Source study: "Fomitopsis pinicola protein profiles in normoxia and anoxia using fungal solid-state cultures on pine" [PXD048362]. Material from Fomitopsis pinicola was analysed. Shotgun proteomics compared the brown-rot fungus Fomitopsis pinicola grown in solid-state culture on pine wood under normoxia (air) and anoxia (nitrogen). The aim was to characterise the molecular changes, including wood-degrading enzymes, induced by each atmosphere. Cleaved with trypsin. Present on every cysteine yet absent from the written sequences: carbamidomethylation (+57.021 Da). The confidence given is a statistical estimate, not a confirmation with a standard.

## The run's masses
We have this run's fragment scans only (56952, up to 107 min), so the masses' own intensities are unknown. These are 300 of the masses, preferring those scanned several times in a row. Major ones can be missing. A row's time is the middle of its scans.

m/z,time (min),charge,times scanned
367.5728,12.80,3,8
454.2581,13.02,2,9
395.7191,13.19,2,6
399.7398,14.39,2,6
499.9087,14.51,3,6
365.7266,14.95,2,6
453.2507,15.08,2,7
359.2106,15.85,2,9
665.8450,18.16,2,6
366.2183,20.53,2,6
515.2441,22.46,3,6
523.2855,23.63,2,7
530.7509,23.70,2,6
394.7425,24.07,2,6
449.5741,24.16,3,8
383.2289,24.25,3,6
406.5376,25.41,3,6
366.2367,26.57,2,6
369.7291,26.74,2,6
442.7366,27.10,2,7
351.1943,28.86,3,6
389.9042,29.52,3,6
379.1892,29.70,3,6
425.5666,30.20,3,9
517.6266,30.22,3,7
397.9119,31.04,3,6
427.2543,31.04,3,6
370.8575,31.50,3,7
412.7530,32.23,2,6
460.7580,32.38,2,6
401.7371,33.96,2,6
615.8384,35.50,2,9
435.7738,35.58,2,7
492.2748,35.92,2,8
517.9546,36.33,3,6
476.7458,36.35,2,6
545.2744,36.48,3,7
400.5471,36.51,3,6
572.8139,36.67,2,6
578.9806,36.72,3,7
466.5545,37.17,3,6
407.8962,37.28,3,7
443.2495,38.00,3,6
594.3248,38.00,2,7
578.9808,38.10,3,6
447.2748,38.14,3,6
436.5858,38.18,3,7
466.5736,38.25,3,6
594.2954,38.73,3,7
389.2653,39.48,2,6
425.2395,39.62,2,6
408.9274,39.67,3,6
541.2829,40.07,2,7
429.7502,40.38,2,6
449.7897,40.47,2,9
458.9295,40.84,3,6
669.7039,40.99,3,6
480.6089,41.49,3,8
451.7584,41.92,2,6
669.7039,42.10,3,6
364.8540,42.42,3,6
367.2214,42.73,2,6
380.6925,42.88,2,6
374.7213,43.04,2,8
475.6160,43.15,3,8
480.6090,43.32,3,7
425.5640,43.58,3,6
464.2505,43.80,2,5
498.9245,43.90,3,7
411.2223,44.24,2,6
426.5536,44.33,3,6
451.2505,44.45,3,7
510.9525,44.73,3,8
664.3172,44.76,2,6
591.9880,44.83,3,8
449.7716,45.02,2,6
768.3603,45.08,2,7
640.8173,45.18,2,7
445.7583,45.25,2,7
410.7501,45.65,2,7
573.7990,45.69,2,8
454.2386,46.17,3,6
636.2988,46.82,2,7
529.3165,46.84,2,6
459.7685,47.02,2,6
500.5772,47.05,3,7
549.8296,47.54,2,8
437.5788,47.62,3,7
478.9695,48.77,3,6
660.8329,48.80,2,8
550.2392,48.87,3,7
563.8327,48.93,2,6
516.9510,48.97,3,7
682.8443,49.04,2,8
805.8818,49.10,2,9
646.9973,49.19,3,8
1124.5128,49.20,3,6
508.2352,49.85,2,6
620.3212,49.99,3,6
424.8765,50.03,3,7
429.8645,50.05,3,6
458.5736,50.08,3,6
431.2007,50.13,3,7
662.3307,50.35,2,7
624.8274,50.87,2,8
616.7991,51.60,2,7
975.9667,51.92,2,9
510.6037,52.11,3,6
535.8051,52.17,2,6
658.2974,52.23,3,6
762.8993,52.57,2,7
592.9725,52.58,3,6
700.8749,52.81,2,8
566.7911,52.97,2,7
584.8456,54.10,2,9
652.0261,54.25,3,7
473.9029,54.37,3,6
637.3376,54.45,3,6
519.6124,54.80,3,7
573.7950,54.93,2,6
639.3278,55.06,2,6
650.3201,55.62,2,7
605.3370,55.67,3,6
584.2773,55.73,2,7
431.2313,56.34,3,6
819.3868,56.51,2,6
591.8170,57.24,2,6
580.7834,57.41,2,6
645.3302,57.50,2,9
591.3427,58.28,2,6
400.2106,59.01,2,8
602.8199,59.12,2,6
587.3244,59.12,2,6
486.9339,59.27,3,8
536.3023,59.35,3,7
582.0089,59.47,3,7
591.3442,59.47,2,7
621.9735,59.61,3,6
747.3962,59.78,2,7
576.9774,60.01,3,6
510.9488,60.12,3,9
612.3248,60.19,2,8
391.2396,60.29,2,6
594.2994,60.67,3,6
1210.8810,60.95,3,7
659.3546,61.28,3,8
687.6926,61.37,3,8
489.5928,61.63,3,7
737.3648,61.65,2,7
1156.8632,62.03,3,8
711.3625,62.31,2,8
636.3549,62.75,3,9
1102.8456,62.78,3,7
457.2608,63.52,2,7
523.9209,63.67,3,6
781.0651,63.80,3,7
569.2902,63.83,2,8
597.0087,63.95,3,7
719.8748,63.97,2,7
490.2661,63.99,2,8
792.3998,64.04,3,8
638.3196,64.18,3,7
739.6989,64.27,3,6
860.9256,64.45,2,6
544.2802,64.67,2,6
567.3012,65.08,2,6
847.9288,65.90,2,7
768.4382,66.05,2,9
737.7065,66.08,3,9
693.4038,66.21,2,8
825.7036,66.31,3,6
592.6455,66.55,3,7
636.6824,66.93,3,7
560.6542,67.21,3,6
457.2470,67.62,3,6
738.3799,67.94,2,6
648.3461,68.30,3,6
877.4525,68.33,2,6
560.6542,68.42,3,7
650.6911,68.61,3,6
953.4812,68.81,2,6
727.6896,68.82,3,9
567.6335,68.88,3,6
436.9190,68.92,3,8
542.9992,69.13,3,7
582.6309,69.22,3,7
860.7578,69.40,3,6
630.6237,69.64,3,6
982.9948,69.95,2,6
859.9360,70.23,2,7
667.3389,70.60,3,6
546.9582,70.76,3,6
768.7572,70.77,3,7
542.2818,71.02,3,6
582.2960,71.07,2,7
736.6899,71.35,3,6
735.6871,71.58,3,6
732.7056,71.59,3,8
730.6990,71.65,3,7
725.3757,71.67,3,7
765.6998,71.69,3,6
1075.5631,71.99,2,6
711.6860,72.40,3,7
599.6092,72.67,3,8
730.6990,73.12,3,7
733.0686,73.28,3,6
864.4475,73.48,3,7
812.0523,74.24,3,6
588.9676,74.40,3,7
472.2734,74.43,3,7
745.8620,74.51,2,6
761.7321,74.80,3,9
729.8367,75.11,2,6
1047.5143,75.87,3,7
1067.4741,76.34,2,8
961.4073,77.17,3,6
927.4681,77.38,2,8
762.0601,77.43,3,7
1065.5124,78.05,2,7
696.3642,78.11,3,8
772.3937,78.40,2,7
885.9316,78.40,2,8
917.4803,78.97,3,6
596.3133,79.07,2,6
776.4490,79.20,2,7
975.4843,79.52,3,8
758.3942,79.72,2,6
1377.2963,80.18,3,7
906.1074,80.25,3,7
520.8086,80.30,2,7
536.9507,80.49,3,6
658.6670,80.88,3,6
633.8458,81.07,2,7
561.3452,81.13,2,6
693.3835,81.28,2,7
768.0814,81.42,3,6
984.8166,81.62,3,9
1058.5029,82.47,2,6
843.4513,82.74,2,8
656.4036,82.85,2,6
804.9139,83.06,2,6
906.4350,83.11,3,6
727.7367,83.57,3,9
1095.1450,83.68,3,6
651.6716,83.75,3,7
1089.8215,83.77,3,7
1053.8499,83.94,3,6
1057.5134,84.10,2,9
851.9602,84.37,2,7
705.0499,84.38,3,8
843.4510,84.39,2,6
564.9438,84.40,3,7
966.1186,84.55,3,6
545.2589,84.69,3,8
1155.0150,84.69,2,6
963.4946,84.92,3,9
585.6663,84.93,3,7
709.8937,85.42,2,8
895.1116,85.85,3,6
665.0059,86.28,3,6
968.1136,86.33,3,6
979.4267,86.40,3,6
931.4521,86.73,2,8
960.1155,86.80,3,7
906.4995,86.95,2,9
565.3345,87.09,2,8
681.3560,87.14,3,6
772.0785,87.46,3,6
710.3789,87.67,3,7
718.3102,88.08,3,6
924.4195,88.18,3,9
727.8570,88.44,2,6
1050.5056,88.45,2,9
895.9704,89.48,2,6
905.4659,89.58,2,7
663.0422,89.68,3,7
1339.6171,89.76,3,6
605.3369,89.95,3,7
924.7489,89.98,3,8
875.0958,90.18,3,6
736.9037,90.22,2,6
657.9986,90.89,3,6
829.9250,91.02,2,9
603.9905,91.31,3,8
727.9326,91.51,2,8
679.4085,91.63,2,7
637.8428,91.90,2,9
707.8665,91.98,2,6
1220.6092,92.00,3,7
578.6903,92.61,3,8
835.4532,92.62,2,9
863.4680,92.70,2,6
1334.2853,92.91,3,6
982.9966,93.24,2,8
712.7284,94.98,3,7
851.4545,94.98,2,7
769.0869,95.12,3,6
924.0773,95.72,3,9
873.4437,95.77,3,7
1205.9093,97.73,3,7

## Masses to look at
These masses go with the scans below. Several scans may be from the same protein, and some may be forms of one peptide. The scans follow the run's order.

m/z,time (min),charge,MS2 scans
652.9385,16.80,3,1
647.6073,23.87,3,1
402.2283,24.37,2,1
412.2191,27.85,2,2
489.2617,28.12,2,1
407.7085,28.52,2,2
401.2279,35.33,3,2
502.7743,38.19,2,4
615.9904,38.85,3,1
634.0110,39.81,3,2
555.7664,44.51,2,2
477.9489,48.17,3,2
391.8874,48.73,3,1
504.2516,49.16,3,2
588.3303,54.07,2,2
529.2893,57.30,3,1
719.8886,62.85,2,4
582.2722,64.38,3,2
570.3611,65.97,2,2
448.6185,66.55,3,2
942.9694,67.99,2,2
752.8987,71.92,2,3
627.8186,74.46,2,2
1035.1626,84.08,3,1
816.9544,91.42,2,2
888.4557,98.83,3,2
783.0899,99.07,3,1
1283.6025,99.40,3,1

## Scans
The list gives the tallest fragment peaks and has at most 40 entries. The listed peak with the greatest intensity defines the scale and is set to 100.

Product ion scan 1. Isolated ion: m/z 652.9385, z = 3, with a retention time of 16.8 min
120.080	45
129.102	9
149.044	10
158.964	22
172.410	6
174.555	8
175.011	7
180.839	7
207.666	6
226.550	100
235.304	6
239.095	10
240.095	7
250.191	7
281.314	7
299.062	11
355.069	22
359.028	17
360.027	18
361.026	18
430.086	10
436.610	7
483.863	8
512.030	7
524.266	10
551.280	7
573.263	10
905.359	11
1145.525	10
Peptide: FGDEEM[Oxidation]SPEEEKEEQK
Match probability: 60%
Alternative assignments: something unlisted (40%)
From: Histidine kinase/HSP90-like ATPase domain-containing protein (FOMPIDRAFT_1022261, S8EHG1, Fomitopsis schrenkii), if the peptide is right
Ions assigned:
120.080	45	imm. F
129.102	9	y1-H2O+
149.044	10	n/a
158.964	22	n/a
172.410	6	n/a
174.555	8	n/a
175.011	7	n/a
180.839	7	n/a
207.666	6	n/a
226.550	100	n/a
235.304	6	n/a
239.095	10	n/a
240.095	7	n/a
250.191	7	n/a
281.314	7	n/a
299.062	11	n/a
355.069	22	n/a
359.028	17	n/a
360.027	18	n/a
361.026	18	n/a
430.086	10	n/a
436.610	7	n/a
483.863	8	n/a
512.030	7	n/a
524.266	10	n/a
551.280	7	n/a
573.263	10	y9++
905.359	11	y15++
1145.525	10	y9+

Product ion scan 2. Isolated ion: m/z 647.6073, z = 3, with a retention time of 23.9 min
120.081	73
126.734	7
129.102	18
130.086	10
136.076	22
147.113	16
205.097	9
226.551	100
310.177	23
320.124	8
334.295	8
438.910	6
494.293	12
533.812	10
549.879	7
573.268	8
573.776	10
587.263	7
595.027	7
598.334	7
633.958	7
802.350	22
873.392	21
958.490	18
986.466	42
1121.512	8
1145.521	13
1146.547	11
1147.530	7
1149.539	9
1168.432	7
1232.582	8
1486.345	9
Peptide: FGDEEMSPEEEKEEQK
Match probability: 90%
From: Histidine kinase/HSP90-like ATPase domain-containing protein (FOMPIDRAFT_1022261, S8EHG1, Fomitopsis schrenkii)
Ions assigned:
120.081	73	imm. F
126.734	7	n/a
129.102	18	y1-H2O+
130.086	10	y1-NH3+
136.076	22	n/a
147.113	16	y1+
205.097	9	b2+
226.551	100	n/a
310.177	23	n/a
320.124	8	b3+
334.295	8	n/a
438.910	6	n/a
494.293	12	n/a
533.812	10	n/a
549.879	7	n/a
573.268	8	y9++
573.776	10	n/a
587.263	7	n/a
595.027	7	n/a
598.334	7	n/a
633.958	7	n/a
802.350	22	y13-H2O++
873.392	21	n/a
958.490	18	n/a
986.466	42	n/a
1121.512	8	n/a
1145.521	13	y9+
1146.547	11	n/a
1147.530	7	n/a
1149.539	9	n/a
1168.432	7	n/a
1232.582	8	n/a
1486.345	9	n/a

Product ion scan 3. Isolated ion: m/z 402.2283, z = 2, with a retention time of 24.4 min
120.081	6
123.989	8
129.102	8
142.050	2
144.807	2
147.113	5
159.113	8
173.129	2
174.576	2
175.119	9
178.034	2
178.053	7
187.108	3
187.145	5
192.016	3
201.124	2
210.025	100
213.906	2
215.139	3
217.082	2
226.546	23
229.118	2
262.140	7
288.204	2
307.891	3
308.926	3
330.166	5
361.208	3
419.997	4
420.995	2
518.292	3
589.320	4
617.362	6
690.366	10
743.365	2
Peptide: ITDLVDK
Match probability: 99%
From: Histidine kinase/HSP90-like ATPase domain-containing protein (FOMPIDRAFT_1022261, S8EHG1, Fomitopsis schrenkii)
Ions assigned:
120.081	6	n/a
123.989	8	n/a
129.102	8	y1-H2O+
142.050	2	n/a
144.807	2	n/a
147.113	5	y1+
159.113	8	n/a
173.129	2	n/a
174.576	2	n/a
175.119	9	n/a
178.034	2	n/a
178.053	7	n/a
187.108	3	n/a
187.145	5	a2+
192.016	3	n/a
201.124	2	n/a
210.025	100	n/a
213.906	2	n/a
215.139	3	b2+
217.082	2	n/a
226.546	23	n/a
229.118	2	n/a
262.140	7	y2+
288.204	2	n/a
307.891	3	n/a
308.926	3	n/a
330.166	5	b3+
361.208	3	y3+
419.997	4	n/a
420.995	2	n/a
518.292	3	n/a
589.320	4	y5+
617.362	6	n/a
690.366	10	y6+
743.365	2	n/a

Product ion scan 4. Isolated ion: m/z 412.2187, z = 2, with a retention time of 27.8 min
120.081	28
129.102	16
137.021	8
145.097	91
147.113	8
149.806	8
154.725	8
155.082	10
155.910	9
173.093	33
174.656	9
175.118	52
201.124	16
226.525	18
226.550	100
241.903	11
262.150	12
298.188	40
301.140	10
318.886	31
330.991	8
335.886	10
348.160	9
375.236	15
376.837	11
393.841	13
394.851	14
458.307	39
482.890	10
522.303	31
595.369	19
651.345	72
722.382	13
Peptide: TAEFLSR
Match probability: 99%
From: Cytochrome P450 (FOMPIDRAFT_124761, S8FJR6, Fomitopsis schrenkii)
Ions assigned:
120.081	28	imm. F
129.102	16	n/a
137.021	8	n/a
145.097	91	a2+
147.113	8	n/a
149.806	8	n/a
154.725	8	n/a
155.082	10	b2-H2O+
155.910	9	n/a
173.093	33	b2+
174.656	9	n/a
175.118	52	y1+
201.124	16	LS internal
226.525	18	n/a
226.550	100	n/a
241.903	11	n/a
262.150	12	y2+
298.188	40	n/a
301.140	10	n/a
318.886	31	n/a
330.991	8	n/a
335.886	10	n/a
348.160	9	n/a
375.236	15	y3+
376.837	11	n/a
393.841	13	n/a
394.851	14	n/a
458.307	39	n/a
482.890	10	n/a
522.303	31	y4+
595.369	19	n/a
651.345	72	y5+
722.382	13	y6+

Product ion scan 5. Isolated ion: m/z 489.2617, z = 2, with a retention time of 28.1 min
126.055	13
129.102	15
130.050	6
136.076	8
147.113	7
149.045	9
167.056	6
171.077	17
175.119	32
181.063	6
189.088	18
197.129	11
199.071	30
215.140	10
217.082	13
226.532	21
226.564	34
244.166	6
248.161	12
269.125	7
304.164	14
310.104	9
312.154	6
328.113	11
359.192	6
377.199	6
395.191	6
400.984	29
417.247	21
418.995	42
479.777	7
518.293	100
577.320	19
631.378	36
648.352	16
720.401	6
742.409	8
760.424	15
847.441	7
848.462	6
Peptide: ESLASIETK
Match probability: 99%
From: Cytochrome P450 (FOMPIDRAFT_124761, S8FJR6, Fomitopsis schrenkii)
Ions assigned:
126.055	13	n/a
129.102	15	y1-H2O+
130.050	6	n/a
136.076	8	n/a
147.113	7	y1+
149.045	9	n/a
167.056	6	n/a
171.077	17	n/a
175.119	32	n/a
181.063	6	n/a
189.088	18	a2+
197.129	11	n/a
199.071	30	b2-H2O+
215.140	10	n/a
217.082	13	b2+
226.532	21	n/a
226.564	34	n/a
244.166	6	n/a
248.161	12	y2+
269.125	7	n/a
304.164	14	n/a
310.104	9	n/a
312.154	6	b3-H2O+
328.113	11	n/a
359.192	6	y3-H2O+
377.199	6	y3+
395.191	6	n/a
400.984	29	n/a
417.247	21	n/a
418.995	42	n/a
479.777	7	n/a
518.293	100	n/a
577.320	19	y5+
631.378	36	n/a
648.352	16	y6+
720.401	6	n/a
742.409	8	n/a
760.424	15	n/a
847.441	7	n/a
848.462	6	n/a
Looks chimeric with: ESEITLER [z=2] - y1+ 175.119, y2+ 304.164, y3+ 417.247, y4+ 518.293, y5+ 631.378, y6+ 760.424

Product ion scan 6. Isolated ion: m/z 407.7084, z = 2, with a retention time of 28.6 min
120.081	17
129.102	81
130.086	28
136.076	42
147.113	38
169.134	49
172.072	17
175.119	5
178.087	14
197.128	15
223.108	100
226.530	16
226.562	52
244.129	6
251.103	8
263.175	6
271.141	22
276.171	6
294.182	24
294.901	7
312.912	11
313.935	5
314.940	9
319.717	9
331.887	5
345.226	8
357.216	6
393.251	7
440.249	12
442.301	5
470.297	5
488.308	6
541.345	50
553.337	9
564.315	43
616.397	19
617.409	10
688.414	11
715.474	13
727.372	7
Peptide: SYGNVFK
Match probability: 99%
From: Histidine kinase/HSP90-like ATPase domain-containing protein (FOMPIDRAFT_1022261, S8EHG1, Fomitopsis schrenkii)
Ions assigned:
120.081	17	imm. F
129.102	81	y1-H2O+
130.086	28	y1-NH3+
136.076	42	imm. Y
147.113	38	y1+
169.134	49	n/a
172.072	17	n/a
175.119	5	n/a
178.087	14	n/a
197.128	15	n/a
223.108	100	a2+
226.530	16	n/a
226.562	52	n/a
244.129	6	n/a
251.103	8	b2+
263.175	6	n/a
271.141	22	GNV internal
276.171	6	y2-H2O+
294.182	24	y2+
294.901	7	n/a
312.912	11	n/a
313.935	5	n/a
314.940	9	n/a
319.717	9	n/a
331.887	5	n/a
345.226	8	n/a
357.216	6	n/a
393.251	7	y3+
440.249	12	n/a
442.301	5	n/a
470.297	5	n/a
488.308	6	n/a
541.345	50	n/a
553.337	9	n/a
564.315	43	y5+
616.397	19	n/a
617.409	10	n/a
688.414	11	n/a
715.474	13	n/a
727.372	7	y6+

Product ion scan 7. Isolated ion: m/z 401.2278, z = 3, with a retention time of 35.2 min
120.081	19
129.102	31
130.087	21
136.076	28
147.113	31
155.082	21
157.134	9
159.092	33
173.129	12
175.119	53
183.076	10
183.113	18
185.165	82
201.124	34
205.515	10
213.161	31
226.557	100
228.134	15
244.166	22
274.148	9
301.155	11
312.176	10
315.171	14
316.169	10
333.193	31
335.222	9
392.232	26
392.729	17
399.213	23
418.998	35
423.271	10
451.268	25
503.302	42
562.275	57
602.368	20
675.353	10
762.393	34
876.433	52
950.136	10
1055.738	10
Peptide: IVINSLYSHR
Match probability: 99%
From: Histidine kinase/HSP90-like ATPase domain-containing protein (FOMPIDRAFT_1022261, S8EHG1, Fomitopsis schrenkii)
Ions assigned:
120.081	19	n/a
129.102	31	n/a
130.087	21	n/a
136.076	28	imm. Y
147.113	31	n/a
155.082	21	n/a
157.134	9	n/a
159.092	33	n/a
173.129	12	n/a
175.119	53	y1+
183.076	10	n/a
183.113	18	n/a
185.165	82	a2+
201.124	34	n/a
205.515	10	n/a
213.161	31	b2+
226.557	100	n/a
228.134	15	n/a
244.166	22	n/a
274.148	9	n/a
301.155	11	n/a
312.176	10	y2+
315.171	14	n/a
316.169	10	n/a
333.193	31	n/a
335.222	9	n/a
392.232	26	n/a
392.729	17	n/a
399.213	23	y3+
418.998	35	n/a
423.271	10	n/a
451.268	25	n/a
503.302	42	n/a
562.275	57	y4+
602.368	20	n/a
675.353	10	y5+
762.393	34	y6+
876.433	52	y7+
950.136	10	n/a
1055.738	10	n/a

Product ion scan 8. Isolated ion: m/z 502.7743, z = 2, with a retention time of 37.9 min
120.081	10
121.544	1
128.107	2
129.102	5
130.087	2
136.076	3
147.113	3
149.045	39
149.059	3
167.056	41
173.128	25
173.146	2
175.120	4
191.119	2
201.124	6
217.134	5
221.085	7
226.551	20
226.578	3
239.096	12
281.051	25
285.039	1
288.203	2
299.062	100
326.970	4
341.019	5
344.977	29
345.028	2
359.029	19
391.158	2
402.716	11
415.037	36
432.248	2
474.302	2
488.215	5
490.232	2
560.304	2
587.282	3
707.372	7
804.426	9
Peptide: TVPFQDVAK
Match probability: 99%
From: Histidine kinase/HSP90-like ATPase domain-containing protein (FOMPIDRAFT_1022261, S8EHG1, Fomitopsis schrenkii)
Ions assigned:
120.081	10	imm. F
121.544	1	n/a
128.107	2	n/a
129.102	5	y1-H2O+
130.087	2	y1-NH3+
136.076	3	n/a
147.113	3	y1+
149.045	39	n/a
149.059	3	n/a
167.056	41	n/a
173.128	25	a2+
173.146	2	n/a
175.120	4	n/a
191.119	2	n/a
201.124	6	b2+
217.134	5	n/a
221.085	7	n/a
226.551	20	n/a
226.578	3	n/a
239.096	12	n/a
281.051	25	n/a
285.039	1	n/a
288.203	2	n/a
299.062	100	n/a
326.970	4	n/a
341.019	5	n/a
344.977	29	n/a
345.028	2	n/a
359.029	19	n/a
391.158	2	n/a
402.716	11	y7++
415.037	36	n/a
432.248	2	y4+
474.302	2	n/a
488.215	5	n/a
490.232	2	n/a
560.304	2	y5+
587.282	3	n/a
707.372	7	y6+
804.426	9	y7+

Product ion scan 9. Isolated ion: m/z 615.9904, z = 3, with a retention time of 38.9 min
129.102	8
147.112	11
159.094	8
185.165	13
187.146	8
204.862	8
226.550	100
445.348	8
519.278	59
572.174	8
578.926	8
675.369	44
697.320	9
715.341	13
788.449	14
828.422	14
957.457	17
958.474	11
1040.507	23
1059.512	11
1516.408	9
Peptide: ESARPSSLETIGVPSTSK
Match probability: 90%
From: Coatomer subunit gamma (DAEQUDRAFT_662603, A0A165TC04, Daedalea quercina)
Ions assigned:
129.102	8	y1-H2O+
147.112	11	y1+
159.094	8	y3-H2O++
185.165	13	n/a
187.146	8	n/a
204.862	8	n/a
226.550	100	n/a
445.348	8	n/a
519.278	59	y5+
572.174	8	n/a
578.926	8	n/a
675.369	44	y7+
697.320	9	b7-H2O+
715.341	13	b7+
788.449	14	y8+
828.422	14	b8+
957.457	17	b9+
958.474	11	n/a
1040.507	23	b10-H2O+
1059.512	11	n/a
1516.408	9	n/a

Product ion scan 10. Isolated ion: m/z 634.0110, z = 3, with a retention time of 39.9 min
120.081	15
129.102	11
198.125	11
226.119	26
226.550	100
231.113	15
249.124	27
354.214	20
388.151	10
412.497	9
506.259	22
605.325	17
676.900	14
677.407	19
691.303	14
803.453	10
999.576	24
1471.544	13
Peptide: not identified

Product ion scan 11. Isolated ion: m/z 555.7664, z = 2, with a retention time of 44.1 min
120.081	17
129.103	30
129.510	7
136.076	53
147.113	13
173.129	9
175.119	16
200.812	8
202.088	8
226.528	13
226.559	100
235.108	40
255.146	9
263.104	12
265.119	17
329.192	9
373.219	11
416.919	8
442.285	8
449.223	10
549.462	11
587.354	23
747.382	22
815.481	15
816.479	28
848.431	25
Peptide: DFTCTITPR
Match probability: 99%
From: Cytochrome P450 (FOMPIDRAFT_124761, S8FJR6, Fomitopsis schrenkii)
Ions assigned:
120.081	17	imm. F
129.103	30	n/a
129.510	7	n/a
136.076	53	n/a
147.113	13	n/a
173.129	9	n/a
175.119	16	y1+
200.812	8	n/a
202.088	8	n/a
226.528	13	n/a
226.559	100	n/a
235.108	40	a2+
255.146	9	y2-NH3+
263.104	12	b2+
265.119	17	n/a
329.192	9	n/a
373.219	11	y3+
416.919	8	n/a
442.285	8	n/a
449.223	10	n/a
549.462	11	n/a
587.354	23	y5+
747.382	22	y6+
815.481	15	n/a
816.479	28	n/a
848.431	25	y7+

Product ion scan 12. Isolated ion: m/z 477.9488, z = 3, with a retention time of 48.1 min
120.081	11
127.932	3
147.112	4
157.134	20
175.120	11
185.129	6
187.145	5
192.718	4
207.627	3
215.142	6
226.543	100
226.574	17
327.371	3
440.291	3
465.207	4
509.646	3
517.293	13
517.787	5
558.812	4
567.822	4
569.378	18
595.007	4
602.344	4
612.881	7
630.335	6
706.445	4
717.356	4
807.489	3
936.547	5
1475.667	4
Peptide: ALITPETHPALLR
Match probability: 99%
From: AP complex subunit beta (DAEQUDRAFT_754362, A0A165TIF9, Daedalea quercina)
Ions assigned:
120.081	11	n/a
127.932	3	n/a
147.112	4	n/a
157.134	20	a2+
175.120	11	y1+
185.129	6	b2+
187.145	5	n/a
192.718	4	n/a
207.627	3	n/a
215.142	6	n/a
226.543	100	n/a
226.574	17	n/a
327.371	3	n/a
440.291	3	n/a
465.207	4	n/a
509.646	3	n/a
517.293	13	y9++
517.787	5	n/a
558.812	4	y10-H2O++
567.822	4	y10++
569.378	18	y5+
595.007	4	n/a
602.344	4	n/a
612.881	7	n/a
630.335	6	n/a
706.445	4	y6+
717.356	4	n/a
807.489	3	y7+
936.547	5	n/a
1475.667	4	n/a

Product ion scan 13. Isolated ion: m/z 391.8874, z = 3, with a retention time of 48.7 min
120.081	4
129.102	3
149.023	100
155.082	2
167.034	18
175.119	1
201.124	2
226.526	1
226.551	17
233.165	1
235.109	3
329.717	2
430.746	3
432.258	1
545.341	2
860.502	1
Peptide: EAISDLLEKR
Match probability: 90%
From: Cytochrome P450 (FOMPIDRAFT_124761, S8FJR6, Fomitopsis schrenkii)
Ions assigned:
120.081	4	n/a
129.102	3	n/a
149.023	100	n/a
155.082	2	n/a
167.034	18	n/a
175.119	1	y1+
201.124	2	n/a
226.526	1	n/a
226.551	17	n/a
233.165	1	n/a
235.109	3	n/a
329.717	2	y5++
430.746	3	y7++
432.258	1	y3+
545.341	2	y4+
860.502	1	n/a

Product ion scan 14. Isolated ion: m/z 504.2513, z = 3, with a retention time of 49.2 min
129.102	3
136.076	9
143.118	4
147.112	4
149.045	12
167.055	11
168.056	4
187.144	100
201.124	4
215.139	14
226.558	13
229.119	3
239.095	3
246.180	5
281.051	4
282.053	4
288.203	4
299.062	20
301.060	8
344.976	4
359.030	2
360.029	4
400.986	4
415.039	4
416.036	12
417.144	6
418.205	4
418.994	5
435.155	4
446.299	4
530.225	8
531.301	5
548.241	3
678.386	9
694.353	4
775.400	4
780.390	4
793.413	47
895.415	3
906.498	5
Peptide: KETSLEEYLENR
Match probability: 60%
Alternative assignments: something unlisted (40%)
From: Histidine kinase/HSP90-like ATPase domain-containing protein (FOMPIDRAFT_1022261, S8EHG1, Fomitopsis schrenkii), if the peptide is right
Ions assigned:
129.102	3	n/a
136.076	9	imm. Y
143.118	4	n/a
147.112	4	n/a
149.045	12	n/a
167.055	11	n/a
168.056	4	n/a
187.144	100	n/a
201.124	4	n/a
215.139	14	n/a
226.558	13	n/a
229.119	3	n/a
239.095	3	n/a
246.180	5	n/a
281.051	4	n/a
282.053	4	n/a
288.203	4	n/a
299.062	20	n/a
301.060	8	n/a
344.976	4	n/a
359.030	2	n/a
360.029	4	n/a
400.986	4	n/a
415.039	4	n/a
416.036	12	n/a
417.144	6	n/a
418.205	4	y3+
418.994	5	n/a
435.155	4	n/a
446.299	4	n/a
530.225	8	n/a
531.301	5	n/a
548.241	3	n/a
678.386	9	n/a
694.353	4	y5+
775.400	4	n/a
780.390	4	n/a
793.413	47	n/a
895.415	3	n/a
906.498	5	n/a
Looks chimeric with: TLDTMSLVK [z=2] - y1+ 147.112, b2+ 215.139, y2+ 246.180, y4+ 446.299, y6+ 678.386, y7+ 793.413, y8+ 906.498

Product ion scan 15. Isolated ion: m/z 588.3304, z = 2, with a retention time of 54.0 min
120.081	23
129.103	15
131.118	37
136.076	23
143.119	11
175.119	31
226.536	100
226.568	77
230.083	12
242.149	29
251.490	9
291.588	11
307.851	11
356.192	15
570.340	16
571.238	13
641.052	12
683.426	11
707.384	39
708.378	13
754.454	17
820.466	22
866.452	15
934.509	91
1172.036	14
Peptide: LQNLQQYLR
Match probability: 99%
From: Aminotransferase class I/classII large domain-containing protein (FOMPIDRAFT_156336, S8FWZ3, Fomitopsis schrenkii)
Ions assigned:
120.081	23	n/a
129.103	15	n/a
131.118	37	n/a
136.076	23	imm. Y
143.119	11	n/a
175.119	31	y1+
226.536	100	n/a
226.568	77	n/a
230.083	12	n/a
242.149	29	b2+
251.490	9	n/a
291.588	11	n/a
307.851	11	n/a
356.192	15	b3+
570.340	16	n/a
571.238	13	n/a
641.052	12	n/a
683.426	11	n/a
707.384	39	y5+
708.378	13	n/a
754.454	17	n/a
820.466	22	y6+
866.452	15	n/a
934.509	91	y7+
1172.036	14	n/a

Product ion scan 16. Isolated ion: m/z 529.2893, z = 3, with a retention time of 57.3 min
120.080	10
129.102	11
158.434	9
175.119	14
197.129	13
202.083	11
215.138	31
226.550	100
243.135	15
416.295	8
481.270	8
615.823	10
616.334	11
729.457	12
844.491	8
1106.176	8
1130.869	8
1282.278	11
Peptide: ELISNANDALEKLR
Match probability: 90%
From: Histidine kinase/HSP90-like ATPase domain-containing protein (FOMPIDRAFT_1022261, S8EHG1, Fomitopsis schrenkii)
Ions assigned:
120.080	10	n/a
129.102	11	n/a
158.434	9	n/a
175.119	14	y1+
197.129	13	n/a
202.083	11	n/a
215.138	31	a2+
226.550	100	n/a
243.135	15	b2+
416.295	8	y3+
481.270	8	n/a
615.823	10	y11++
616.334	11	n/a
729.457	12	y6+
844.491	8	y7+
1106.176	8	n/a
1130.869	8	n/a
1282.278	11	n/a

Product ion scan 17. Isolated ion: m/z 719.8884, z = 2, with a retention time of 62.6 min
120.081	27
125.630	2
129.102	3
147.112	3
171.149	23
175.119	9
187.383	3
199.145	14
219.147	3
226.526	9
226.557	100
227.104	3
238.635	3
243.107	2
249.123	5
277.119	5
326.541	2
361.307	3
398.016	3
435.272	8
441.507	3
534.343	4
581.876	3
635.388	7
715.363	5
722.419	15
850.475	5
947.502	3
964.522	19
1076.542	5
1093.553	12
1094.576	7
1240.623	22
Peptide: not identified

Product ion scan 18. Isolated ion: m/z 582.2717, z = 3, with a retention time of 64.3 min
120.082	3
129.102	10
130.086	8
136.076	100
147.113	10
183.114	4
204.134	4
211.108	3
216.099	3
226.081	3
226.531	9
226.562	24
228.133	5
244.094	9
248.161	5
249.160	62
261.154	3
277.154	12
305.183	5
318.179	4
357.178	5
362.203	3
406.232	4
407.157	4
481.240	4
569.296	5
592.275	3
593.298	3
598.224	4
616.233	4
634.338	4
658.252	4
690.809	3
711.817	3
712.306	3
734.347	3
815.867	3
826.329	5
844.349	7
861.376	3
Peptide: not identified

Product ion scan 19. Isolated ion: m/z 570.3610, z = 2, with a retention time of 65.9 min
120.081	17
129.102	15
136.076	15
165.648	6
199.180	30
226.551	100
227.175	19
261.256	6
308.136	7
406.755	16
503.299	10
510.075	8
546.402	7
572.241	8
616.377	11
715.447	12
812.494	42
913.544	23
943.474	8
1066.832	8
Peptide: LITPVLNITR
Match probability: 99%
From: Acyl-CoA dehydrogenase/oxidase C-terminal domain-containing protein (FOMPIDRAFT_1057572, S8EQS4, Fomitopsis schrenkii)
Ions assigned:
120.081	17	n/a
129.102	15	n/a
136.076	15	n/a
165.648	6	n/a
199.180	30	a2+
226.551	100	n/a
227.175	19	b2+
261.256	6	n/a
308.136	7	n/a
406.755	16	y7++
503.299	10	y4+
510.075	8	n/a
546.402	7	n/a
572.241	8	n/a
616.377	11	y5+
715.447	12	y6+
812.494	42	y7+
913.544	23	y8+
943.474	8	n/a
1066.832	8	n/a

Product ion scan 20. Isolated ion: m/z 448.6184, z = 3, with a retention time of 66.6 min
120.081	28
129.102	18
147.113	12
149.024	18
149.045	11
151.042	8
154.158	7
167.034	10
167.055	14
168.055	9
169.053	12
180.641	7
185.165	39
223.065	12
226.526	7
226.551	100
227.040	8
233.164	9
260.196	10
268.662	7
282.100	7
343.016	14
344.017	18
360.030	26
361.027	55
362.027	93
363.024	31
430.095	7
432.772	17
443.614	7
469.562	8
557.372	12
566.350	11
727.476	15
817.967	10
Peptide: VIGPLHGLPISLK
Match probability: 99%
From: amidase (FOMPIDRAFT_1113035, S8EMD2, Fomitopsis schrenkii)
Ions assigned:
120.081	28	n/a
129.102	18	y1-H2O+
147.113	12	y1+
149.024	18	n/a
149.045	11	n/a
151.042	8	n/a
154.158	7	n/a
167.034	10	n/a
167.055	14	n/a
168.055	9	n/a
169.053	12	n/a
180.641	7	n/a
185.165	39	a2+
223.065	12	n/a
226.526	7	n/a
226.551	100	n/a
227.040	8	n/a
233.164	9	n/a
260.196	10	y2+
268.662	7	n/a
282.100	7	n/a
343.016	14	n/a
344.017	18	n/a
360.030	26	n/a
361.027	55	n/a
362.027	93	n/a
363.024	31	n/a
430.095	7	n/a
432.772	17	y8++
443.614	7	n/a
469.562	8	n/a
557.372	12	y5+
566.350	11	y11++
727.476	15	y7+
817.967	10	n/a

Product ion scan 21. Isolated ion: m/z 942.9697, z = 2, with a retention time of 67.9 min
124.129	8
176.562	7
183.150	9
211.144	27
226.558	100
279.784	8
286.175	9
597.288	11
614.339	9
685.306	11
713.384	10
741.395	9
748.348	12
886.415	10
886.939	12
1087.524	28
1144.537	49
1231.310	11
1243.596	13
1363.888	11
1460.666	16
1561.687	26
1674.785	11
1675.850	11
Peptide: LPLTGCVGPLEGQDCIR
Match probability: 99%
From: amidase (FOMPIDRAFT_1113035, S8EMD2, Fomitopsis schrenkii)
Ions assigned:
124.129	8	n/a
176.562	7	n/a
183.150	9	a2+
211.144	27	b2+
226.558	100	n/a
279.784	8	n/a
286.175	9	n/a
597.288	11	n/a
614.339	9	n/a
685.306	11	n/a
713.384	10	n/a
741.395	9	b7+
748.348	12	y6+
886.415	10	y16++
886.939	12	n/a
1087.524	28	y9+
1144.537	49	y10+
1231.310	11	n/a
1243.596	13	y11+
1363.888	11	n/a
1460.666	16	y13+
1561.687	26	y14+
1674.785	11	y15+
1675.850	11	n/a

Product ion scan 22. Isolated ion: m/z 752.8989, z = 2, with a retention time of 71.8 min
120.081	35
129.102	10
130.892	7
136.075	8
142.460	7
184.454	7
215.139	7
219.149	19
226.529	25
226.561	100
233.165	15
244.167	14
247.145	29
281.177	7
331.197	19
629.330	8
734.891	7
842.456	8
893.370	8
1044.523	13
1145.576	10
Peptide: VFITSDLGEDALPK
Match probability: 90%
From: Histidine kinase/HSP90-like ATPase domain-containing protein (FOMPIDRAFT_1022261, S8EHG1, Fomitopsis schrenkii)
Ions assigned:
120.081	35	imm. F
129.102	10	y1-H2O+
130.892	7	n/a
136.075	8	n/a
142.460	7	n/a
184.454	7	n/a
215.139	7	n/a
219.149	19	a2+
226.529	25	n/a
226.561	100	n/a
233.165	15	n/a
244.167	14	y2+
247.145	29	b2+
281.177	7	n/a
331.197	19	n/a
629.330	8	n/a
734.891	7	n/a
842.456	8	y8+
893.370	8	n/a
1044.523	13	y10+
1145.576	10	y11+

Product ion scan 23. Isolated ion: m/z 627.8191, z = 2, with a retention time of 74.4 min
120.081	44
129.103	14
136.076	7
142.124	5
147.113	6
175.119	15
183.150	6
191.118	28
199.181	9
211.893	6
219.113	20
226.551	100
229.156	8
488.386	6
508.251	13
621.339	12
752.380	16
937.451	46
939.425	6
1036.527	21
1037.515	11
Peptide: AFVGQMLAFDR
Match probability: 99%
From: Sm protein B (DAEQUDRAFT_744557, A0A165RH89, Daedalea quercina)
Ions assigned:
120.081	44	imm. F
129.103	14	n/a
136.076	7	n/a
142.124	5	n/a
147.113	6	n/a
175.119	15	y1+
183.150	6	n/a
191.118	28	a2+
199.181	9	n/a
211.893	6	n/a
219.113	20	b2+
226.551	100	n/a
229.156	8	n/a
488.386	6	n/a
508.251	13	y4+
621.339	12	y5+
752.380	16	y6+
937.451	46	y8+
939.425	6	n/a
1036.527	21	y9+
1037.515	11	n/a

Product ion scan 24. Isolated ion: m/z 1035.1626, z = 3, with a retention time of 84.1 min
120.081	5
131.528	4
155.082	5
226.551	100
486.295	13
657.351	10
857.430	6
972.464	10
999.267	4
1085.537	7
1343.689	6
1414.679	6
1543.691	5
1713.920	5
Peptide: QAEEFKPENQIVFEAEEIDAEGNPLEK
Match probability: 90%
From: Histidine kinase/HSP90-like ATPase domain-containing protein (FOMPIDRAFT_1022261, S8EHG1, Fomitopsis schrenkii)
Ions assigned:
120.081	5	imm. F
131.528	4	n/a
155.082	5	n/a
226.551	100	n/a
486.295	13	y4+
657.351	10	y6+
857.430	6	y8+
972.464	10	y9+
999.267	4	n/a
1085.537	7	y10+
1343.689	6	n/a
1414.679	6	y13+
1543.691	5	y14+
1713.920	5	n/a

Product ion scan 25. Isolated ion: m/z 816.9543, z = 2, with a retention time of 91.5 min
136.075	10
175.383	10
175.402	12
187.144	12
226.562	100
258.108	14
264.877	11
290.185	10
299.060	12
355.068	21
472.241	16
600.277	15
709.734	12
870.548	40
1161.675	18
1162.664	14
Peptide: LTEQYQPLLTWLK
Match probability: 60%
Alternative assignments: something unlisted (40%)
From: Histidine kinase/HSP90-like ATPase domain-containing protein (FOMPIDRAFT_1022261, S8EHG1, Fomitopsis schrenkii), if the peptide is right
Ions assigned:
136.075	10	imm. Y
175.383	10	n/a
175.402	12	n/a
187.144	12	a2+
226.562	100	n/a
258.108	14	n/a
264.877	11	n/a
290.185	10	n/a
299.060	12	n/a
355.068	21	n/a
472.241	16	b4+
600.277	15	n/a
709.734	12	n/a
870.548	40	y7+
1161.675	18	y9+
1162.664	14	n/a

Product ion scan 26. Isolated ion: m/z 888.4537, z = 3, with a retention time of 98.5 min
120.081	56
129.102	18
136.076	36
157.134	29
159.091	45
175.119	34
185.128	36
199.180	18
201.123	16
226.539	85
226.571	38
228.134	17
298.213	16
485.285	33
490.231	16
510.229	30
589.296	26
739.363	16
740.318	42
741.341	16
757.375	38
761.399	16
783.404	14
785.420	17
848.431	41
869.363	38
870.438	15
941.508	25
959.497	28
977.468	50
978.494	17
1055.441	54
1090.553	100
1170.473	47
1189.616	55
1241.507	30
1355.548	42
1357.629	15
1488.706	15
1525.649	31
Peptide: no peptide assigned
Some peaks fit a peptide that may have been co-isolated: LASEADAVIAVVGLNADWETEGYDR [z=3] - y1+ 175.119, b2+ 185.128, y4+ 510.229, y6+ 740.318, b8+ 757.375, y7+ 869.363, y8+ 1055.441, y9+ 1170.473, y10+ 1241.507, y11+ 1355.548, y13+ 1525.649

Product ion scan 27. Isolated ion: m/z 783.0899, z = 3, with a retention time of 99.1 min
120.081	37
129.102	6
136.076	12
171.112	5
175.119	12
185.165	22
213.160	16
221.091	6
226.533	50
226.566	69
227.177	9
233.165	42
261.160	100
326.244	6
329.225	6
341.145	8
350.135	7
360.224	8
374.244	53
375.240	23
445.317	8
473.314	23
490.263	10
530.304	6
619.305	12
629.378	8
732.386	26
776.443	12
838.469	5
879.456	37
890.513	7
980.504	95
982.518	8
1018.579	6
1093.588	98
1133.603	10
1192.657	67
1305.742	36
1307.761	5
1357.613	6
Peptide: GYEVLLLTDPLDEIFVQNLR
Match probability: 90%
From: Histidine kinase/HSP90-like ATPase domain-containing protein (FOMPIDRAFT_1022261, S8EHG1, Fomitopsis schrenkii)
Ions assigned:
120.081	37	imm. F
129.102	6	n/a
136.076	12	imm. Y
171.112	5	n/a
175.119	12	y1+
185.165	22	n/a
213.160	16	n/a
221.091	6	b2+
226.533	50	n/a
226.566	69	n/a
227.177	9	n/a
233.165	42	n/a
261.160	100	n/a
326.244	6	n/a
329.225	6	n/a
341.145	8	n/a
350.135	7	b3+
360.224	8	n/a
374.244	53	n/a
375.240	23	n/a
445.317	8	n/a
473.314	23	n/a
490.263	10	n/a
530.304	6	y4+
619.305	12	n/a
629.378	8	y5+
732.386	26	n/a
776.443	12	y6+
838.469	5	n/a
879.456	37	n/a
890.513	7	n/a
980.504	95	n/a
982.518	8	n/a
1018.579	6	y8+
1093.588	98	n/a
1133.603	10	y9+
1192.657	67	n/a
1305.742	36	n/a
1307.761	5	n/a
1357.613	6	n/a

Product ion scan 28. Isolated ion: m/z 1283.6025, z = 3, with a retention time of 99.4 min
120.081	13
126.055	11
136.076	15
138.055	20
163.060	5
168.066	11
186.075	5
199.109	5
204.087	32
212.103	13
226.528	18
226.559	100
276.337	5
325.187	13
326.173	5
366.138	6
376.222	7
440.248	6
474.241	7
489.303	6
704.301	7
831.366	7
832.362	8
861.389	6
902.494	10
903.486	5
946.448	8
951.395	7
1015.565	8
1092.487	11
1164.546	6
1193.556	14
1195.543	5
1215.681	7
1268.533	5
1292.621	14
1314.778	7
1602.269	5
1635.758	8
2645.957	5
Peptide: unknown

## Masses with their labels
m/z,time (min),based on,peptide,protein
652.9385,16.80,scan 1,FGDEEM[Oxidation]SPEEEKEEQK (uncertain),"Histidine kinase/HSP90-like ATPase domain-containing protein (S8EHG1), if the peptide is right"
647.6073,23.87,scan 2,FGDEEMSPEEEKEEQK,Histidine kinase/HSP90-like ATPase domain-containing protein (S8EHG1)
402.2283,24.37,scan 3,ITDLVDK,Histidine kinase/HSP90-like ATPase domain-containing protein (S8EHG1)
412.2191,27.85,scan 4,TAEFLSR,Cytochrome P450 (S8FJR6)
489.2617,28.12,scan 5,ESLASIETK,Cytochrome P450 (S8FJR6)
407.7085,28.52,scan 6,SYGNVFK,Histidine kinase/HSP90-like ATPase domain-containing protein (S8EHG1)
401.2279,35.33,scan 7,IVINSLYSHR,Histidine kinase/HSP90-like ATPase domain-containing protein (S8EHG1)
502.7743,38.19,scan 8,TVPFQDVAK,Histidine kinase/HSP90-like ATPase domain-containing protein (S8EHG1)
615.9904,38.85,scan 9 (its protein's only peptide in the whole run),ESARPSSLETIGVPSTSK,Coatomer subunit gamma (A0A165TC04) (rests on one peptide)
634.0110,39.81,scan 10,no label,-
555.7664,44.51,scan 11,DFTCTITPR,Cytochrome P450 (S8FJR6)
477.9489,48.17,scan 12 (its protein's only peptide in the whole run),ALITPETHPALLR,AP complex subunit beta (A0A165TIF9) (rests on one peptide)
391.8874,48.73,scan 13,EAISDLLEKR,Cytochrome P450 (S8FJR6)
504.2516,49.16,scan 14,KETSLEEYLENR (uncertain),"Histidine kinase/HSP90-like ATPase domain-containing protein (S8EHG1), if the peptide is right"
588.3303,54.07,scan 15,LQNLQQYLR,Aminotransferase class I/classII large domain-containing protein (S8FWZ3)
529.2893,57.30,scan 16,ELISNANDALEKLR,Histidine kinase/HSP90-like ATPase domain-containing protein (S8EHG1)
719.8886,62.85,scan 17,no label,-
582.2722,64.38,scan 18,no label,-
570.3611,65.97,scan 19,LITPVLNITR,Acyl-CoA dehydrogenase/oxidase C-terminal domain-containing protein (S8EQS4)
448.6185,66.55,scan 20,VIGPLHGLPISLK,amidase (S8EMD2)
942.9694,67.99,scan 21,LPLTGCVGPLEGQDCIR,amidase (S8EMD2)
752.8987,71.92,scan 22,VFITSDLGEDALPK,Histidine kinase/HSP90-like ATPase domain-containing protein (S8EHG1)
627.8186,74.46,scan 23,AFVGQMLAFDR,Sm protein B (A0A165RH89)
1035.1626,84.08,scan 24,QAEEFKPENQIVFEAEEIDAEGNPLEK,Histidine kinase/HSP90-like ATPase domain-containing protein (S8EHG1)
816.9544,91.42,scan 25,LTEQYQPLLTWLK (uncertain),"Histidine kinase/HSP90-like ATPase domain-containing protein (S8EHG1), if the peptide is right"
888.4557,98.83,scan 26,no label,-
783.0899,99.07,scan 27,GYEVLLLTDPLDEIFVQNLR,Histidine kinase/HSP90-like ATPase domain-containing protein (S8EHG1)
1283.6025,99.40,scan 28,no label,-

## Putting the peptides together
- Scans 2, 3, 6, 7, 8, 16, 22, 24 and 27: 9 peptides of Histidine kinase/HSP90-like ATPase domain-containing protein (FOMPIDRAFT_1022261, S8EHG1, Fomitopsis schrenkii). These scans cover residues 44-53, 59-72, 229-235, 381-394, 455-461, 530-549, 553-561, 566-581 and 769-795 of its 800 residues. Scans 1, 14 and 25 may belong here too.
- Scans 4, 5, 11 and 13: 4 peptides of Cytochrome P450 (FOMPIDRAFT_124761, S8FJR6, Fomitopsis schrenkii). These scans cover residues 74-83, 142-148, 233-241 and 478-486 of its 489 residues.
- Scans 20 and 21: 2 peptides of amidase (FOMPIDRAFT_1113035, S8EMD2, Fomitopsis schrenkii). These scans cover residues 120-132 and 251-267 of its 562 residues.